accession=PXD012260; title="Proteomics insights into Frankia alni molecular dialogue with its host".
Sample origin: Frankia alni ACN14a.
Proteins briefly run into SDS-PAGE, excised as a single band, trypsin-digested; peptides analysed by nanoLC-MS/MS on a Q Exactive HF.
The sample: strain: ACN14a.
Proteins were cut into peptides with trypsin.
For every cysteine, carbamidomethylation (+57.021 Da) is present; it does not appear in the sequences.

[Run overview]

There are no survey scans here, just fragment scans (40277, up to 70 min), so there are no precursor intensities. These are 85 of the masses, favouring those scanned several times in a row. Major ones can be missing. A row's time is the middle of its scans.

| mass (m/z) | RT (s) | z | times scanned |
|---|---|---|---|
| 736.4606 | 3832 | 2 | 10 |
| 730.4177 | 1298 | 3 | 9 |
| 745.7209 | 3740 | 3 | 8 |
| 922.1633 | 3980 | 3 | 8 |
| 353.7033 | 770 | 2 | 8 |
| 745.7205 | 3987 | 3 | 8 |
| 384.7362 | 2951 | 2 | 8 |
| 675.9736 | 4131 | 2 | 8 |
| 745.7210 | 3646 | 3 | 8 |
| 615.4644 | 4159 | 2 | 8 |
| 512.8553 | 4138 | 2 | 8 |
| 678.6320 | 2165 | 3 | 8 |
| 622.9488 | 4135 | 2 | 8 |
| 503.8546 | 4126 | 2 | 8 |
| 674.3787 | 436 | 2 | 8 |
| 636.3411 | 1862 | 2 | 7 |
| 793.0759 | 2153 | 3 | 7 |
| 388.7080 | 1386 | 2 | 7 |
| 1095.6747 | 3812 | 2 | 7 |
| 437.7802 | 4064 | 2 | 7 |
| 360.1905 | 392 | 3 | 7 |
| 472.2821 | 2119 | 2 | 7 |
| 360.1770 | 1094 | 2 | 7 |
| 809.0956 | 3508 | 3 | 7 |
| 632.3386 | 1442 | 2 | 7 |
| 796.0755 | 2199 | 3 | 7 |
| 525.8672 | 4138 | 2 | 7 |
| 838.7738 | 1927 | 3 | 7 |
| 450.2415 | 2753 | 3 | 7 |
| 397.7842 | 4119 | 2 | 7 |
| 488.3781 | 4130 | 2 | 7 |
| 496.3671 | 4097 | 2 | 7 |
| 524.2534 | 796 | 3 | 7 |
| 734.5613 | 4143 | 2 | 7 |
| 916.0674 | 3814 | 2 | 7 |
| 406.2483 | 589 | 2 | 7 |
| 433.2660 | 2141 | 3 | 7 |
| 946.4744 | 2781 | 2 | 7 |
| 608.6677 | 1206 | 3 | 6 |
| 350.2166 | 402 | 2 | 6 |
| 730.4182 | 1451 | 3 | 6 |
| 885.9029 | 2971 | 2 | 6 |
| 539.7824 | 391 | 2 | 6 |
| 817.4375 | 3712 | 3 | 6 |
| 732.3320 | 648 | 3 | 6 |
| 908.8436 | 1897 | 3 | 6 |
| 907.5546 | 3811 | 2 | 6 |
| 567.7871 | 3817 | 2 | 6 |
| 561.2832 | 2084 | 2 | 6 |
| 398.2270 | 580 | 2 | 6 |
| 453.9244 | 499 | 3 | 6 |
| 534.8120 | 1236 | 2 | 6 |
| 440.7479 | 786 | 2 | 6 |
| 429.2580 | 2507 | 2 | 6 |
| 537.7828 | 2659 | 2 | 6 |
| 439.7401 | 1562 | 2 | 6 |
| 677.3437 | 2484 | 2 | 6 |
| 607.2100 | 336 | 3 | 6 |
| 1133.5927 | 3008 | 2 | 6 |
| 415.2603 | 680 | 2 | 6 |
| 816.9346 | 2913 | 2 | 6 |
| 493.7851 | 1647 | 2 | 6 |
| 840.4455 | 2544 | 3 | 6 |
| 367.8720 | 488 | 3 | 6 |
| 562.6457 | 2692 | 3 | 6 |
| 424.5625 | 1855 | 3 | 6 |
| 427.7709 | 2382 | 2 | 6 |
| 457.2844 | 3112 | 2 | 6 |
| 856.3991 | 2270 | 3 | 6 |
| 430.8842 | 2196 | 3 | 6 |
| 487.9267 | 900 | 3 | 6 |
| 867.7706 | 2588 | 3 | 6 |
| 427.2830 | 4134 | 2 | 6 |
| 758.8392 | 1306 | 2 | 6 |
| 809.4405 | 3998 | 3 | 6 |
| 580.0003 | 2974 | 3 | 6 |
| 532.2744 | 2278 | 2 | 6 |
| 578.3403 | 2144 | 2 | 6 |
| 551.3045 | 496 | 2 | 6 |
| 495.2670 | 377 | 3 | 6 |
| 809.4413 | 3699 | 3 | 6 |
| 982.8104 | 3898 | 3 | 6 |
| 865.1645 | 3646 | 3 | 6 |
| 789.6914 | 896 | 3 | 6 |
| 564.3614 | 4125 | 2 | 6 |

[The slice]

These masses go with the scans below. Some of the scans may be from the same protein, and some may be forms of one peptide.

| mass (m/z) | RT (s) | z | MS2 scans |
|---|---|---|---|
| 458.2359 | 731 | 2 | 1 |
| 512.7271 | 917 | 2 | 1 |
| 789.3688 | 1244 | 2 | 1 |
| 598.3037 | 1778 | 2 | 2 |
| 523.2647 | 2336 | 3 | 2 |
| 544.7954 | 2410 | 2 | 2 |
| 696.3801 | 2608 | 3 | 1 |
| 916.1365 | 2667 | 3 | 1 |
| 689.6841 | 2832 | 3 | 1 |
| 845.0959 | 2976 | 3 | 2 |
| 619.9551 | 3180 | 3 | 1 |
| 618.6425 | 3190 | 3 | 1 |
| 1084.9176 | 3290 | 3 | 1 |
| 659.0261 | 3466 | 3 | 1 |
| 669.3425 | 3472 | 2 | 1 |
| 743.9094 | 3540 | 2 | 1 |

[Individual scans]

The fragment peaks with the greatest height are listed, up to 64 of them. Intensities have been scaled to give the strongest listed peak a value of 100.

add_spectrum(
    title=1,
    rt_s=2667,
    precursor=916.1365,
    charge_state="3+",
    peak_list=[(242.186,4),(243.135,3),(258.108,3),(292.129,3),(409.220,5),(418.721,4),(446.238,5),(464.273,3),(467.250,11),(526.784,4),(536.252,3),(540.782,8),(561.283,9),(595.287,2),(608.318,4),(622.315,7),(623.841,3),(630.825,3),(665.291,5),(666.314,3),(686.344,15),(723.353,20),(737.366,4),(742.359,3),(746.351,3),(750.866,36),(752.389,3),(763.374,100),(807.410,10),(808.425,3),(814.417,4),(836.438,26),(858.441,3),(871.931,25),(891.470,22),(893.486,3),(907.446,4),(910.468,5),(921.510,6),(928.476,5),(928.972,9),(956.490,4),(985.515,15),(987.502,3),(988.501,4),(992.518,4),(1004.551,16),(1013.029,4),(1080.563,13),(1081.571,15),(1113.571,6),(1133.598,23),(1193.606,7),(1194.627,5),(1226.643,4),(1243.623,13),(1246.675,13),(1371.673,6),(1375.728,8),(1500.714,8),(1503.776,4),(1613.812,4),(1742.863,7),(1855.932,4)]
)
Plausible peptides:
* GRLHGSDLPFYQEIELKPAGEYAR | high
Annotated peaks:
* 409.22 = y3
* 595.29 = y5
* 666.31 = y6
* 763.37 = y7
* 891.47 = y8
* 446.24 = y8++
* 1004.55 = y9
* 1133.60 = y10
* 1246.68 = y11
* 623.84 = y11++
* 1375.73 = y12
* 1503.78 = y13
* 752.39 = y13++
* 907.45 = y15++
* 1113.57 = y19++
* 464.27 = b4
* 608.32 = b6
* 723.35 = b7
* 836.44 = b8
* 418.72 = b8++
* 467.25 = b9++
* 1080.56 = b10
* 540.78 = b10++
* 1243.62 = b11
* 622.32 = b11++
* 1371.67 = b12
* 686.34 = b12++
* 1500.71 = b13
* 750.87 = b13++
* 1613.81 = b14
* 807.41 = b14++
* 1742.86 = b15
* 871.93 = b15++
* 1855.93 = b16
* 928.48 = b16++
* 992.52 = b17++
* 746.35 = y7-NH3
* 742.36 = b13-NH3++
* 910.47 = precursor-NH3+++
* 242.19 = int LK
* 243.14 = int EI
* 258.11 = int QE
* 292.13 = int YQ
* 536.25 = int PFYQ
* 665.29 = int PFYQE
* 928.97 = b16++ isotope
* 1081.57 = b10 isotope

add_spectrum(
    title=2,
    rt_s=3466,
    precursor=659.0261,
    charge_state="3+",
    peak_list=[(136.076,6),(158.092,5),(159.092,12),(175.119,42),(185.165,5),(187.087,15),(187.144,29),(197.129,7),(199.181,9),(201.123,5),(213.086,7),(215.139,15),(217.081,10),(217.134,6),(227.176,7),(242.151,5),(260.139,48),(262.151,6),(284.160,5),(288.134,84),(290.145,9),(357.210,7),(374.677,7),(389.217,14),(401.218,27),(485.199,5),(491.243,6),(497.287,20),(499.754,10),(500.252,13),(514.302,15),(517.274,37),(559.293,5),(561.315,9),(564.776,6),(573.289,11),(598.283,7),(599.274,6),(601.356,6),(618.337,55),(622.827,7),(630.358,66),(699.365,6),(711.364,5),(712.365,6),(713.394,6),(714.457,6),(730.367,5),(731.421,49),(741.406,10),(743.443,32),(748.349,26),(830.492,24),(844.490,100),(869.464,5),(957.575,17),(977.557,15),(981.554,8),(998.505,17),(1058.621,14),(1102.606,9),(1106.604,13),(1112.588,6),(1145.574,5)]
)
Plausible peptides:
* KRPDPFQEFVLGWLSR | high
Annotated peaks:
* 175.12 = y1
* 262.15 = y2
* 561.32 = y4
* 618.34 = y5
* 731.42 = y6
* 830.49 = y7
* 977.56 = y8
* 1106.60 = y9
* 497.29 = b4
* 741.41 = b6
* 869.46 = b7
* 998.51 = b8
* 499.75 = b8++
* 1145.57 = b9
* 573.29 = b9++
* 622.83 = b10++
* 158.09 = y1-NH3
* 357.21 = y6-H2O++
* 491.24 = b8-NH3++
* 564.78 = b9-NH3++
* 699.37 = b12-NH3++
* 159.09 = imm. W

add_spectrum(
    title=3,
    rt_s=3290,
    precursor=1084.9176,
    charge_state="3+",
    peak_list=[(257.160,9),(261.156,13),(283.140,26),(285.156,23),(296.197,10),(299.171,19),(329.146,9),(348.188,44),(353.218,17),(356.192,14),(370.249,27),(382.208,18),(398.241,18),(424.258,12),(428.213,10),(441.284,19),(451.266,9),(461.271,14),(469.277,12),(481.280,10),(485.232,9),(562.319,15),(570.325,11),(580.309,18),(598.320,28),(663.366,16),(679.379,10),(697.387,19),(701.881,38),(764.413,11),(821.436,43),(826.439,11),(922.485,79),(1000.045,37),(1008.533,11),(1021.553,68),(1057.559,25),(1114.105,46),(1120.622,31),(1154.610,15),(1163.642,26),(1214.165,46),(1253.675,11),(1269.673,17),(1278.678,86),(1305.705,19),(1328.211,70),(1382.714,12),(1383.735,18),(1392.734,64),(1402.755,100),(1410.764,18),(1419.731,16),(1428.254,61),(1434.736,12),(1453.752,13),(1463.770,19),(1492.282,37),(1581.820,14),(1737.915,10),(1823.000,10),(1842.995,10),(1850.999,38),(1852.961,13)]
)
Plausible peptides:
* LGVGAAEVETVLDRPETLPGQVVTGTTTISGGK | high
Annotated peaks:
* 261.16 = y3
* 348.19 = y4
* 461.27 = y5
* 562.32 = y6
* 663.37 = y7
* 764.41 = y8
* 821.44 = y9
* 922.49 = y10
* 1021.55 = y11
* 1120.62 = y12
* 1305.71 = y14
* 1402.76 = y15
* 701.88 = y15++
* 1843.00 = y19
* 1000.05 = y20++
* 1057.56 = y21++
* 1114.11 = y22++
* 1163.64 = y23++
* 1214.17 = y24++
* 1278.68 = y25++
* 1328.21 = y26++
* 1392.73 = y27++
* 1428.25 = y28++
* 1463.77 = y29++
* 1492.28 = y30++
* 398.24 = b5
* 469.28 = b6
* 598.32 = b7
* 697.39 = b8
* 826.44 = b9
* 1410.76 = b14
* 1737.92 = b17
* 1851.00 = b18
* 1269.67 = y25-H2O++
* 1383.74 = y27-H2O++
* 1419.73 = y28-NH3++
* 451.27 = b6-H2O
* 580.31 = b7-H2O
* 679.38 = b8-H2O
* 1008.53 = b11-H2O
* 441.28 = a6
* 570.33 = a7
* 1823.00 = a18
* 283.14 = int PGQ
* 285.16 = int GQV
* 299.17 = int VGAA
* 329.15 = int GAAE
* 382.21 = int PGQV
* 481.28 = int PGQVV

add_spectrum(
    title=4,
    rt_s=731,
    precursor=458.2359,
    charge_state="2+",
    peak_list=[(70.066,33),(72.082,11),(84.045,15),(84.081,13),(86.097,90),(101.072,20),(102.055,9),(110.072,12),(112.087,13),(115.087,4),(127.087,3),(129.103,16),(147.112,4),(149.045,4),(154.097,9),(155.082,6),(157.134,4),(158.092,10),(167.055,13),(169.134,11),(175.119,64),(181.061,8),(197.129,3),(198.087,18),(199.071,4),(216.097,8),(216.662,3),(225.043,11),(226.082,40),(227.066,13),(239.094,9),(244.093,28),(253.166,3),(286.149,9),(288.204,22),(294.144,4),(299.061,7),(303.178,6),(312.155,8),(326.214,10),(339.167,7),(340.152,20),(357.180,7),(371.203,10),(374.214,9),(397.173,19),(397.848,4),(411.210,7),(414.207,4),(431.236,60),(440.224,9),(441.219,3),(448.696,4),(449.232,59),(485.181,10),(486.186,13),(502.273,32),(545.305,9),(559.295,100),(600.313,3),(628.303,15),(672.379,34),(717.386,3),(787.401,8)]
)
Plausible peptides:
* QDLGAGAQR | high
Annotated peaks:
* 175.12 = y1
* 303.18 = y2
* 374.21 = y3
* 431.24 = y4
* 502.27 = y5
* 559.30 = y6
* 672.38 = y7
* 787.40 = y8
* 244.09 = b2
* 357.18 = b3
* 158.09 = y1-NH3
* 286.15 = y2-NH3
* 414.21 = y4-NH3
* 226.08 = b2-H2O
* 227.07 = b2-NH3
* 339.17 = b3-H2O
* 340.15 = b3-NH3
* 397.17 = b4-NH3
* 101.07 = a1
* 216.10 = a2
* 449.23 = precursor-H2O++
* 84.05 = imm. Q-NH3
* 86.10 = imm. L/I
* 112.09 = imm. R-NH3

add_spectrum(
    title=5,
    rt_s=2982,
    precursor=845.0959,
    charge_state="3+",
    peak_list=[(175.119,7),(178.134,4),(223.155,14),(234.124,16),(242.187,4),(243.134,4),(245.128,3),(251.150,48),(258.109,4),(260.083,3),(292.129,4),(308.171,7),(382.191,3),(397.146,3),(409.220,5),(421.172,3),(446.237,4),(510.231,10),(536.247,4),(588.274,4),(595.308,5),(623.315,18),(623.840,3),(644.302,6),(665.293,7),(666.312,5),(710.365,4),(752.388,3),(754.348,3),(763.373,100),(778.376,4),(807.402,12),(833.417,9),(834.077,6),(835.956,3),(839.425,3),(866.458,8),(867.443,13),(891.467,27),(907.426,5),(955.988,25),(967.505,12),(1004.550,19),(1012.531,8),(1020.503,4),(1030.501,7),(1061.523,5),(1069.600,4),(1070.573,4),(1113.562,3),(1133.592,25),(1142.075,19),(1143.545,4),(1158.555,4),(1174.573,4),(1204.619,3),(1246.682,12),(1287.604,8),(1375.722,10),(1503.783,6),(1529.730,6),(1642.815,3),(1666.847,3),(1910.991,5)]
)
Against scan 1, this peptide measures about 213.12 Da lighter. The peaks in common include scan 1's y9, y10, y11, y11++, y12, y13, y13++ and y19++. Shifted by that mass: scan 1's b4 to 251.15 (b2 here), b7 to 510.23 (b5 here), b8 to 623.32 (b6 here), b10 to 867.44 (b8 here), b11 to 1030.50 (b9 here).
Plausible peptides:
* LHGSDLPFYQEIELKPAGEYAR | high
Annotated peaks:
* 175.12 = y1
* 409.22 = y3
* 763.37 = y7
* 382.19 = y7++
* 891.47 = y8
* 446.24 = y8++
* 1004.55 = y9
* 1133.59 = y10
* 1246.68 = y11
* 623.84 = y11++
* 1375.72 = y12
* 1503.78 = y13
* 752.39 = y13++
* 1666.85 = y14
* 955.99 = y16++
* 1012.53 = y17++
* 1113.56 = y19++
* 1142.08 = y20++
* 807.40 = y21+++
* 251.15 = b2
* 308.17 = b3
* 510.23 = b5
* 623.32 = b6
* 867.44 = b8
* 1030.50 = b9
* 1158.56 = b10
* 1287.60 = b11
* 644.30 = b11++
* 1529.73 = b13
* 1642.82 = b14
* 1061.52 = y18-NH3++
* 223.16 = a2
* 839.43 = precursor-NH3+++
* 242.19 = int LK
* 243.13 = int EI
* 245.13 = int PF
* 258.11 = int QE
* 292.13 = int YQ
* 397.15 = int HGSD
* 421.17 = int YQE
* 536.25 = int PFYQ
* 665.29 = int PFYQE
* 778.38 = int PFYQEI

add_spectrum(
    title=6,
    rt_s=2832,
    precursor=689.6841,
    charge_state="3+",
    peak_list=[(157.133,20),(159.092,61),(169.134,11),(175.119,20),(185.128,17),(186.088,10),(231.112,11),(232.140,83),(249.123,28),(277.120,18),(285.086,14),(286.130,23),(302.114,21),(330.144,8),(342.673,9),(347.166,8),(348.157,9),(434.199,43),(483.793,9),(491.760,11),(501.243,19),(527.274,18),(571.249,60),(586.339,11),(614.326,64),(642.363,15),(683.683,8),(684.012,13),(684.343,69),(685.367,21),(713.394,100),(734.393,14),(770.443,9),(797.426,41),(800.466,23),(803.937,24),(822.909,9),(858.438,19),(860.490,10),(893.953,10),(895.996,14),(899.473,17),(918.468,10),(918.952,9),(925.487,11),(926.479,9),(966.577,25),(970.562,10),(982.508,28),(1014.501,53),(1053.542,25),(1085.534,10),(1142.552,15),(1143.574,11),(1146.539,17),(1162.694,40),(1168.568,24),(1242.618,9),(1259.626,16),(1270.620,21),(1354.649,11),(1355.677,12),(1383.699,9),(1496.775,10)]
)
Plausible peptides:
* GRESAIVWDAGQLLHSDGR | high
Annotated peaks:
* 175.12 = y1
* 232.14 = y2
* 347.17 = y3
* 434.20 = y4
* 286.13 = y5++
* 684.34 = y6
* 342.67 = y6++
* 797.43 = y7
* 925.49 = y8
* 982.51 = y9
* 491.76 = y9++
* 1053.54 = y10
* 527.27 = y10++
* 1168.57 = y11
* 1354.65 = y12
* 501.24 = b5
* 614.33 = b6
* 713.39 = b7
* 899.47 = b8
* 1014.50 = b9
* 1085.53 = b10
* 1142.55 = b11
* 1270.62 = b12
* 1383.70 = b13
* 1496.78 = b14
* 330.14 = y3-NH3
* 918.95 = y17-NH3++
* 1242.62 = a12
* 683.68 = precursor-H2O+++
* 684.01 = precursor-NH3+++
* 157.13 = int AI-CO
* 185.13 = int AI
* 186.09 = int GQ
* 302.11 = int WD
* 159.09 = imm. W

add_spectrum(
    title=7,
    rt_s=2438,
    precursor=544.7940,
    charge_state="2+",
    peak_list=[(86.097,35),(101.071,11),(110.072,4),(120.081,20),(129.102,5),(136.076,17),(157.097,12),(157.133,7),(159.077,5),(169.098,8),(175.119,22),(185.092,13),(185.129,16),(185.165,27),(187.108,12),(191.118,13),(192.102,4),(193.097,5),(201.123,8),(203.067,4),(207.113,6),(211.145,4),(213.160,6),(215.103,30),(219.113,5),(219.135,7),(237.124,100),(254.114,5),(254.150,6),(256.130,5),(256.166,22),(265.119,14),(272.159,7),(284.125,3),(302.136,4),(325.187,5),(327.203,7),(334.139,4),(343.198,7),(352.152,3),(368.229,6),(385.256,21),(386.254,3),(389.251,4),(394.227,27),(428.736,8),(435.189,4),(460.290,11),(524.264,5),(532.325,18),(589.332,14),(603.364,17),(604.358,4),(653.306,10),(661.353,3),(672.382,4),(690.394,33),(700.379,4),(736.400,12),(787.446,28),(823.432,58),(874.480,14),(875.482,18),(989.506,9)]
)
Plausible peptides:
* VDSPSAFPLR | fairly high
Annotated peaks:
* 175.12 = y1
* 385.26 = y3
* 532.33 = y4
* 603.36 = y5
* 690.39 = y6
* 787.45 = y7
* 394.23 = y7++
* 874.48 = y8
* 989.51 = y9
* 215.10 = b2
* 302.14 = b3
* 368.23 = y3-NH3
* 672.38 = y6-H2O
* 428.74 = y8-H2O++
* 284.13 = b3-H2O
* 187.11 = a2
* 256.13 = int PSA
* 86.10 = imm. L/I
* 120.08 = imm. F
Probable co-eluting peptide: TYSFEAITR [z=2] - b2 265.12, b3 352.15, y3 389.25, y4 460.29, y5 589.33, y6 736.40, y7 823.43

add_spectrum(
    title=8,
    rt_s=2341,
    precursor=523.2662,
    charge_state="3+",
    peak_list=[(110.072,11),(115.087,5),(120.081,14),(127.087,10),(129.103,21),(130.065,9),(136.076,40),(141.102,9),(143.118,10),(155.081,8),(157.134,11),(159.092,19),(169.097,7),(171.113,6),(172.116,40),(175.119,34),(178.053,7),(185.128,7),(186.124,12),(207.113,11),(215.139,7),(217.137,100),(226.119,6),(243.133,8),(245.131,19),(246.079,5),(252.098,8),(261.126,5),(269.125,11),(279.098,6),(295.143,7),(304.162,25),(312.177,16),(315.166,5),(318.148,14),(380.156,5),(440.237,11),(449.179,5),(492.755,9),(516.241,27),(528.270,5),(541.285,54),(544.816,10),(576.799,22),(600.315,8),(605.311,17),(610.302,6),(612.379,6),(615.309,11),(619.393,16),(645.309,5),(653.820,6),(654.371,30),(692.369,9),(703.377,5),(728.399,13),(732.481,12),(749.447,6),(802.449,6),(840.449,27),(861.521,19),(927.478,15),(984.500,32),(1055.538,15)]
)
Plausible peptides:
* MLNGPAGSWITQHR | high
Annotated peaks:
* 175.12 = y1
* 312.18 = y2
* 440.24 = y3
* 541.29 = y4
* 654.37 = y5
* 840.45 = y6
* 927.48 = y7
* 984.50 = y8
* 492.76 = y8++
* 1055.54 = y9
* 528.27 = y9++
* 576.80 = y10++
* 605.31 = y11++
* 245.13 = b2
* 653.82 = y12-NH3++
* 217.14 = a2
* 127.09 = int GP-CO
* 141.10 = int PA-CO
* 155.08 = int GP
* 169.10 = int PA
* 215.14 = int IT
* 226.12 = int GPA
* 269.13 = int NGP
* 110.07 = imm. H
* 159.09 = imm. W

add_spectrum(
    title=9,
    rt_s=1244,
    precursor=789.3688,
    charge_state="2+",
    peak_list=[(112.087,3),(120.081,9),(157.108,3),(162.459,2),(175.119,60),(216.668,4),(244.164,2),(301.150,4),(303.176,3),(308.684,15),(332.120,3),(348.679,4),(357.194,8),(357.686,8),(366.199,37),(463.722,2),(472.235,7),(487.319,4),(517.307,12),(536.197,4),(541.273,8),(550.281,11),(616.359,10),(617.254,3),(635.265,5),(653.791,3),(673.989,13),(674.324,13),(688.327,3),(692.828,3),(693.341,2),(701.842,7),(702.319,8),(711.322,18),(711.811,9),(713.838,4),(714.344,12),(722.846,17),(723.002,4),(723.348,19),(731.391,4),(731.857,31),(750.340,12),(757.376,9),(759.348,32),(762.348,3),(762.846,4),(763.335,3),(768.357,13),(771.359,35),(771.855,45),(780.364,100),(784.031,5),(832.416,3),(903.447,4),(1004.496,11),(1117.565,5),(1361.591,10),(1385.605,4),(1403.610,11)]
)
Plausible peptides:
* DSFEGVPDDERRR | high
Annotated peaks:
* 175.12 = y1
* 487.32 = y3
* 616.36 = y4
* 731.39 = y5
* 472.24 = y7++
* 550.28 = y9++
* 688.33 = y11++
* 731.86 = y12++
* 536.20 = b5
* 635.27 = b6
* 1403.61 = b12
* 702.32 = b12++
* 157.11 = y1-H2O
* 463.72 = y7-NH3++
* 541.27 = y9-H2O++
* 722.85 = y12-H2O++
* 723.35 = y12-NH3++
* 332.12 = b3-H2O
* 617.25 = b6-H2O
* 1385.61 = b12-H2O
* 780.36 = precursor-H2O++
* 112.09 = imm. R-NH3
* 120.08 = imm. F

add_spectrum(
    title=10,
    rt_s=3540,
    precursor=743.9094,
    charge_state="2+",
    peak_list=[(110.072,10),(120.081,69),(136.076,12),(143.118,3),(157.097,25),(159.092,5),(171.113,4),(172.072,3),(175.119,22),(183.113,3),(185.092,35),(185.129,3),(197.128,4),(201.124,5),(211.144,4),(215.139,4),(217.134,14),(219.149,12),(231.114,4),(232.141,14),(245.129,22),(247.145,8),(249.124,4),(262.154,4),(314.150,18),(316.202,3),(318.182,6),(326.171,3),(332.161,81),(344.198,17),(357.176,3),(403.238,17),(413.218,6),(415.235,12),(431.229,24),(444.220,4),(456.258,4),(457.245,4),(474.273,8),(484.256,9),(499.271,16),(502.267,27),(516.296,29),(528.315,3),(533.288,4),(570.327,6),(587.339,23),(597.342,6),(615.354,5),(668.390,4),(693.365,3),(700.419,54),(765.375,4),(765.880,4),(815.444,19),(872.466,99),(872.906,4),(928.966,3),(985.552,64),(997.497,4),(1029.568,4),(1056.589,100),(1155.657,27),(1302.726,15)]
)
Plausible peptides:
* SPFVALGDLAPLMR | high
Annotated peaks:
* 175.12 = y1
* 516.30 = y4
* 587.34 = y5
* 700.42 = y6
* 815.44 = y7
* 872.47 = y8
* 985.55 = y9
* 1056.59 = y10
* 1155.66 = y11
* 1302.73 = y12
* 185.09 = b2
* 332.16 = b3
* 431.23 = b4
* 502.27 = b5
* 615.35 = b6
* 499.27 = y4-NH3
* 314.15 = b3-H2O
* 413.22 = b4-H2O
* 484.26 = b5-H2O
* 597.34 = b6-H2O
* 157.10 = a2
* 474.27 = a5
* 143.12 = int VA-CO
* 171.11 = int VA
* 185.13 = int AL
* 211.14 = int PL
* 217.13 = int PF-CO
* 219.15 = int FV-CO
* 245.13 = int PF
* 247.15 = int FV
* 318.18 = int FVA
* 344.20 = int PFV
* 357.18 = int ALGD
* 415.24 = int PFVA
* 528.32 = int PFVAL
* 120.08 = imm. F

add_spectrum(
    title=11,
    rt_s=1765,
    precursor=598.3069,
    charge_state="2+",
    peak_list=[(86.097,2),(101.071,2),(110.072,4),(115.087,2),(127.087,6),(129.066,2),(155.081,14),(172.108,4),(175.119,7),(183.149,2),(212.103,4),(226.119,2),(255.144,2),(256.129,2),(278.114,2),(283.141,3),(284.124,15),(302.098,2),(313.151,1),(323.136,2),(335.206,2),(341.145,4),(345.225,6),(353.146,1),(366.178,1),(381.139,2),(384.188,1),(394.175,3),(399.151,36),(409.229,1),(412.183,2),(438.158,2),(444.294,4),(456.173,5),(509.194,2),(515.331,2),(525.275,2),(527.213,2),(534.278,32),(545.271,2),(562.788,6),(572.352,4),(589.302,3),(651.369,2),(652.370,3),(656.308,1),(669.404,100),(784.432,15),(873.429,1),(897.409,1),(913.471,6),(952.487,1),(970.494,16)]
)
Plausible peptides:
* AGPGEDPGAVGLR | high
Annotated peaks:
* 175.12 = y1
* 345.23 = y3
* 444.29 = y4
* 515.33 = y5
* 572.35 = y6
* 669.40 = y7
* 335.21 = y7++
* 784.43 = y8
* 913.47 = y9
* 970.49 = y10
* 534.28 = y11++
* 562.79 = y12++
* 129.07 = b2
* 226.12 = b3
* 283.14 = b4
* 412.18 = b5
* 527.21 = b6
* 952.49 = y10-H2O
* 525.28 = y11-H2O++
* 394.18 = b5-H2O
* 101.07 = a2
* 255.14 = a4
* 384.19 = a5
* 589.30 = precursor-H2O++
* 127.09 = int GP-CO
* 155.08 = int GP
* 212.10 = int GPG
* 284.12 = int PGE
* 302.10 = int GED
* 341.15 = int GPGE
* 399.15 = int PGED
* 86.10 = imm. L/I

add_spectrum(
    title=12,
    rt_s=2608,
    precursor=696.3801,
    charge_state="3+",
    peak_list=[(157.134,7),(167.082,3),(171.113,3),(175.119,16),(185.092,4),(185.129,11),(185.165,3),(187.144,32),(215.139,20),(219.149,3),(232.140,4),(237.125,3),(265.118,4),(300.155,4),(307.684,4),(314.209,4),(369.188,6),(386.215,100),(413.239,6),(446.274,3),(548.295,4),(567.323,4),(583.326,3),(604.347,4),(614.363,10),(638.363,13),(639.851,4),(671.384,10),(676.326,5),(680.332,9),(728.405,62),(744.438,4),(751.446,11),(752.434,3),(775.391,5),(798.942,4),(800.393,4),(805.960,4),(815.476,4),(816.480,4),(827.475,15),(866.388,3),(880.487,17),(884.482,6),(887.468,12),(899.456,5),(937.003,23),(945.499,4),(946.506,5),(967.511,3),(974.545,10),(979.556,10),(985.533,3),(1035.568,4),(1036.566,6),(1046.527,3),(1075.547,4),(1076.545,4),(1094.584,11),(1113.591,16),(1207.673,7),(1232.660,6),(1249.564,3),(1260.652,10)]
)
Plausible peptides:
* TLVADRVETQFVGGPATVAR | high
Annotated peaks:
* 175.12 = y1
* 446.27 = y4
* 614.36 = y6
* 307.68 = y6++
* 671.38 = y7
* 728.41 = y8
* 827.48 = y9
* 974.55 = y10
* 887.47 = y17++
* 937.00 = y18++
* 215.14 = b2
* 314.21 = b3
* 884.48 = b8
* 985.53 = b9
* 1113.59 = b10
* 1260.65 = b11
* 638.36 = b6-H2O
* 548.30 = b10-H2O++
* 187.14 = a2
* 1232.66 = a11
* 171.11 = int VA

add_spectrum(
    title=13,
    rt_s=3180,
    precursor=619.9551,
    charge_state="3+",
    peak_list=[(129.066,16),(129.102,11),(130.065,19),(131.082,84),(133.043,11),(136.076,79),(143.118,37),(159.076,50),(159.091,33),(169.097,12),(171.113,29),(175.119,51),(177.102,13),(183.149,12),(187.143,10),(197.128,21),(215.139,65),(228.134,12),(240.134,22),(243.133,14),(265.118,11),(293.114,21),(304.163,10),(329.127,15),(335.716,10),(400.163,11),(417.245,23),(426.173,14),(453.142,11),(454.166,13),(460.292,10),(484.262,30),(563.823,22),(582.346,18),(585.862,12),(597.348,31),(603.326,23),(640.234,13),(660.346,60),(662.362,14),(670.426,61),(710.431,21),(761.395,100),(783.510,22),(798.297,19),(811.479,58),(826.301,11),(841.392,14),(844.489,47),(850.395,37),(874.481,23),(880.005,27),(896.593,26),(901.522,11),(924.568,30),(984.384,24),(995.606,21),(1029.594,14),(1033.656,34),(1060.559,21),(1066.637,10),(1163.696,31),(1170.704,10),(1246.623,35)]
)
Plausible peptides:
* SASGDGHGEWITGWLER | high
Annotated peaks:
* 175.12 = y1
* 304.16 = y2
* 417.25 = y3
* 603.33 = y4
* 660.35 = y5
* 761.40 = y6
* 874.48 = y7
* 1060.56 = y8
* 1246.62 = y10
* 850.40 = y15++
* 159.08 = b2
* 798.30 = b9
* 984.38 = b10
* 841.39 = y15-H2O++
* 131.08 = a2
* 159.09 = imm. W
Probable co-eluting peptide: EIYECPAAITLLTAHR [z=3] - b2 243.13, y4 484.26, y5 597.35, y6 710.43, y7 811.48, y8 924.57, y9 995.61, y10 1066.64, y11 1163.70

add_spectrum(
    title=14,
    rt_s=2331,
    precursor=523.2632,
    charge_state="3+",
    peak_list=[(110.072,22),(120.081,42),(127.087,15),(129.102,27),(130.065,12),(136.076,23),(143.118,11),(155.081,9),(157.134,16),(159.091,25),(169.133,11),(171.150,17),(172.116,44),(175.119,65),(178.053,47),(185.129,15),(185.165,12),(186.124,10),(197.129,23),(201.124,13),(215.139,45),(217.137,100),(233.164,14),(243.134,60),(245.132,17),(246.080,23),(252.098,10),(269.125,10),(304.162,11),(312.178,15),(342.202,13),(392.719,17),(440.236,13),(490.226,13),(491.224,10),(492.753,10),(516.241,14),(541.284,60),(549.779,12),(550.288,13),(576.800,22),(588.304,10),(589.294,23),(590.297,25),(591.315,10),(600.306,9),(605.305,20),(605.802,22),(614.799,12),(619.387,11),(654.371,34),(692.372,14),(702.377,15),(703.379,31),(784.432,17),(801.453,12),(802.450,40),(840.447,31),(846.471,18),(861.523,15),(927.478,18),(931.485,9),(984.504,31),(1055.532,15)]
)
The same precursor as scan 8 and at about the same time. The peaks in common include that scan's y5, y6, y7, y8, y8++, y9, y10++ and y11++.
Plausible peptides:
* MLNGPAGSWITQHR | high
Annotated peaks:
* 175.12 = y1
* 312.18 = y2
* 440.24 = y3
* 541.28 = y4
* 654.37 = y5
* 840.45 = y6
* 927.48 = y7
* 984.50 = y8
* 492.75 = y8++
* 1055.53 = y9
* 576.80 = y10++
* 605.31 = y11++
* 245.13 = b2
* 217.14 = a2
* 269.13 = int NGP
* 110.07 = imm. H
* 159.09 = imm. W
* 605.80 = y11++ isotope

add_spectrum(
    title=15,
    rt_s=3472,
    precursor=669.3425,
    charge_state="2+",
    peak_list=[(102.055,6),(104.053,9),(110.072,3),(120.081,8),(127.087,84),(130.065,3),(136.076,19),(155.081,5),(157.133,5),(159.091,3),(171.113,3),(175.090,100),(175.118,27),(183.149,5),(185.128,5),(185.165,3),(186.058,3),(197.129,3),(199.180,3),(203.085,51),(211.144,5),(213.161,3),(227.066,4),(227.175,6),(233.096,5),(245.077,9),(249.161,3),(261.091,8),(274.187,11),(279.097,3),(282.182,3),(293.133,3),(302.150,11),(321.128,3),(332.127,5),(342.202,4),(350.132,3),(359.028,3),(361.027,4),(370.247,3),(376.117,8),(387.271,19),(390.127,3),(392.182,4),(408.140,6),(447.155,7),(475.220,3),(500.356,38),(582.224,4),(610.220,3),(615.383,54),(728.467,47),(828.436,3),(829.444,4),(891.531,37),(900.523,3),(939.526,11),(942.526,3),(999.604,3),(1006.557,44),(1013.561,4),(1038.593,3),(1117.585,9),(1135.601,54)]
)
Plausible peptides:
* AMEDYIDILVR | high
Annotated peaks:
* 175.12 = y1
* 274.19 = y2
* 387.27 = y3
* 500.36 = y4
* 615.38 = y5
* 728.47 = y6
* 891.53 = y7
* 1006.56 = y8
* 1135.60 = y9
* 203.09 = b2
* 332.13 = b3
* 447.16 = b4
* 610.22 = b5
* 370.25 = y3-NH3
* 1117.59 = y9-H2O
* 175.09 = a2
* 582.22 = a5
* 185.17 = int LV-CO
* 199.18 = int IL-CO
* 213.16 = int LV
* 227.07 = int ED-H2O
* 227.18 = int IL
* 233.10 = int ME-CO
* 245.08 = int ED
* 261.09 = int ME
* 279.10 = int DY
* 342.20 = int IDI
* 376.12 = int MED
* 390.13 = int EDY-H2O
* 392.18 = int DYI
* 408.14 = int EDY
* 102.06 = imm. E
* 104.05 = imm. M
* 136.08 = imm. Y

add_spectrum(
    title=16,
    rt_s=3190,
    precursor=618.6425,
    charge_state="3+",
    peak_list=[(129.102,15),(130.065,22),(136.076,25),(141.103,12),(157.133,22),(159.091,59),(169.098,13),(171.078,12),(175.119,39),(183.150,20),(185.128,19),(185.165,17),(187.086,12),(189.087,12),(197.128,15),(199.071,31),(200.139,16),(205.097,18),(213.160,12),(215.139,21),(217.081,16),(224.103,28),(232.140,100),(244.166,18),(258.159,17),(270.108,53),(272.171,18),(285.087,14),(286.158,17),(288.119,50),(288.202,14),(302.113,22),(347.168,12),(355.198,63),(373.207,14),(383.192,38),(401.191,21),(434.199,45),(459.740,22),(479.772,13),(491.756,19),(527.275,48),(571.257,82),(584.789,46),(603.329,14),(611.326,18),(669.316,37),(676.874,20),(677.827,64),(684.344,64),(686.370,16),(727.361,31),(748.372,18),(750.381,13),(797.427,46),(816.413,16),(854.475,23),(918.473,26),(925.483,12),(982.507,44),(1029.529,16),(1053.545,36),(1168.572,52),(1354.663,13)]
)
Compared with scan 6, this peptide measures about 213.12 Da lighter. Shared peaks include scan 6's y6, y7, y8, y9, y9++, y10, y10++ and y11. Moved by the same mass: scan 6's b5 to 288.12 (b3 here).
Plausible peptides:
* ESAIVWDAGQLLHSDGR | high
Annotated peaks:
* 175.12 = y1
* 232.14 = y2
* 347.17 = y3
* 434.20 = y4
* 571.26 = y5
* 684.34 = y6
* 797.43 = y7
* 925.48 = y8
* 982.51 = y9
* 491.76 = y9++
* 1053.55 = y10
* 527.28 = y10++
* 1168.57 = y11
* 584.79 = y11++
* 677.83 = y12++
* 727.36 = y13++
* 217.08 = b2
* 288.12 = b3
* 669.32 = y12-NH3++
* 199.07 = b2-H2O
* 270.11 = b3-H2O
* 383.19 = b4-H2O
* 189.09 = a2
* 157.13 = int AI-CO
* 185.13 = int AI
* 185.17 = int IV-CO
* 213.16 = int IV
* 302.11 = int WD
* 159.09 = imm. W

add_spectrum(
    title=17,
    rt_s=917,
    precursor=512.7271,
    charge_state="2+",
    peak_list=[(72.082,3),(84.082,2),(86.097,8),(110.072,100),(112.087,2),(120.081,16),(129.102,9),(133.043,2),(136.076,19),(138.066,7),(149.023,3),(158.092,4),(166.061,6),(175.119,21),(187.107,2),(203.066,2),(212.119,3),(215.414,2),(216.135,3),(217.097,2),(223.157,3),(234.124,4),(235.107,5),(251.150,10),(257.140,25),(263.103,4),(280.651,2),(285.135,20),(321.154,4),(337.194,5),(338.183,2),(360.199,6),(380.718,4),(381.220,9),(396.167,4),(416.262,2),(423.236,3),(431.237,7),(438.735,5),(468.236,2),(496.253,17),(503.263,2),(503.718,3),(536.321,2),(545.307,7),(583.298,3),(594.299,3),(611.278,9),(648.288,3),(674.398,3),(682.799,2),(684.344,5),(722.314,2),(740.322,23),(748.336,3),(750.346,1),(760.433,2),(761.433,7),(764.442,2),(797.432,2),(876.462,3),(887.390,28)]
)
Plausible peptides:
* HFEDSAYR | high
Annotated peaks:
* 175.12 = y1
* 338.18 = y2
* 496.25 = y4
* 611.28 = y5
* 740.32 = y6
* 887.39 = y7
* 285.14 = b2
* 158.09 = y1-NH3
* 321.15 = y2-NH3
* 722.31 = y6-H2O
* 396.17 = b3-H2O
* 257.14 = a2
* 503.72 = precursor-H2O++
* 203.07 = int DS
* 235.11 = int AY
* 110.07 = imm. H
* 112.09 = imm. R-NH3
* 120.08 = imm. F
* 136.08 = imm. Y

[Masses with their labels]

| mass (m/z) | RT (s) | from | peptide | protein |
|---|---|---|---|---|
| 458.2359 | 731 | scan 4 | QDLGAGAQR | Aminoglycoside phosphotransferase domain-containing protein (Q0RI88) |
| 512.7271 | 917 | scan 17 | HFEDSAYR | Aminoglycoside phosphotransferase domain-containing protein (Q0RI88) |
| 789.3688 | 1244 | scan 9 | DSFEGVPDDERRR | Aminoglycoside phosphotransferase domain-containing protein (Q0RI88) |
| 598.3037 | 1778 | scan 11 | AGPGEDPGAVGLR | Aminoglycoside phosphotransferase domain-containing protein (Q0RI88) |
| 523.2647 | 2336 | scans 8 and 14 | MLNGPAGSWITQHR | Aminoglycoside phosphotransferase domain-containing protein (Q0RI88) |
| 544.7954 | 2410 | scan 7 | VDSPSAFPLR | Aminoglycoside phosphotransferase domain-containing protein (Q0RI88) |
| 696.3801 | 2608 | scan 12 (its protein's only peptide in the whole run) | TLVADRVETQFVGGPATVAR | Luciferase-like domain-containing protein (Q0RG18) (rests on one peptide) |
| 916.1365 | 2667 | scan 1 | GRLHGSDLPFYQEIELKPAGEYAR | Sporulation-control gene (Spo0M) (Q0RHA6) |
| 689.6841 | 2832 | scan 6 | GRESAIVWDAGQLLHSDGR | Aminoglycoside phosphotransferase domain-containing protein (Q0RI88) |
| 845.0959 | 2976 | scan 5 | LHGSDLPFYQEIELKPAGEYAR | Sporulation-control gene (Spo0M) (Q0RHA6) |
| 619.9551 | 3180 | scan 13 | SASGDGHGEWITGWLER | Aminoglycoside phosphotransferase domain-containing protein (Q0RI88) |
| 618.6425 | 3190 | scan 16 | ESAIVWDAGQLLHSDGR | Aminoglycoside phosphotransferase domain-containing protein (Q0RI88) |
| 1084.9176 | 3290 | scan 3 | LGVGAAEVETVLDRPETLPGQVVTGTTTISGGK | Sporulation-control gene (Spo0M) (Q0RHA6) |
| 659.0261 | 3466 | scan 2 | KRPDPFQEFVLGWLSR | Aminoglycoside phosphotransferase domain-containing protein (Q0RI88) |
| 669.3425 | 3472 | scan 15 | AMEDYIDILVR | Aminoglycoside phosphotransferase domain-containing protein (Q0RI88) |
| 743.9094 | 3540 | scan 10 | SPFVALGDLAPLMR | Aminoglycoside phosphotransferase domain-containing protein (Q0RI88) |

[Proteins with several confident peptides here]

- Scans 1, 3 and 5: 3 peptides of Sporulation-control gene (Spo0M) (FRAAL4483, Q0RHA6). These scans cover residues 4-36 and 161-184 of its 253 residues.
- Scans 2, 4, 6, 7, 8, 9, 10, 11, 13, 14, 15, 16 and 17: 12 peptides of Aminoglycoside phosphotransferase domain-containing protein (FRAAL4141, Q0RI88). These scans cover residues 2-18, 57-66, 104-127, 144-164, 168-183, 190-208, 234-247, 343-351 and 428-441 of its 448 residues.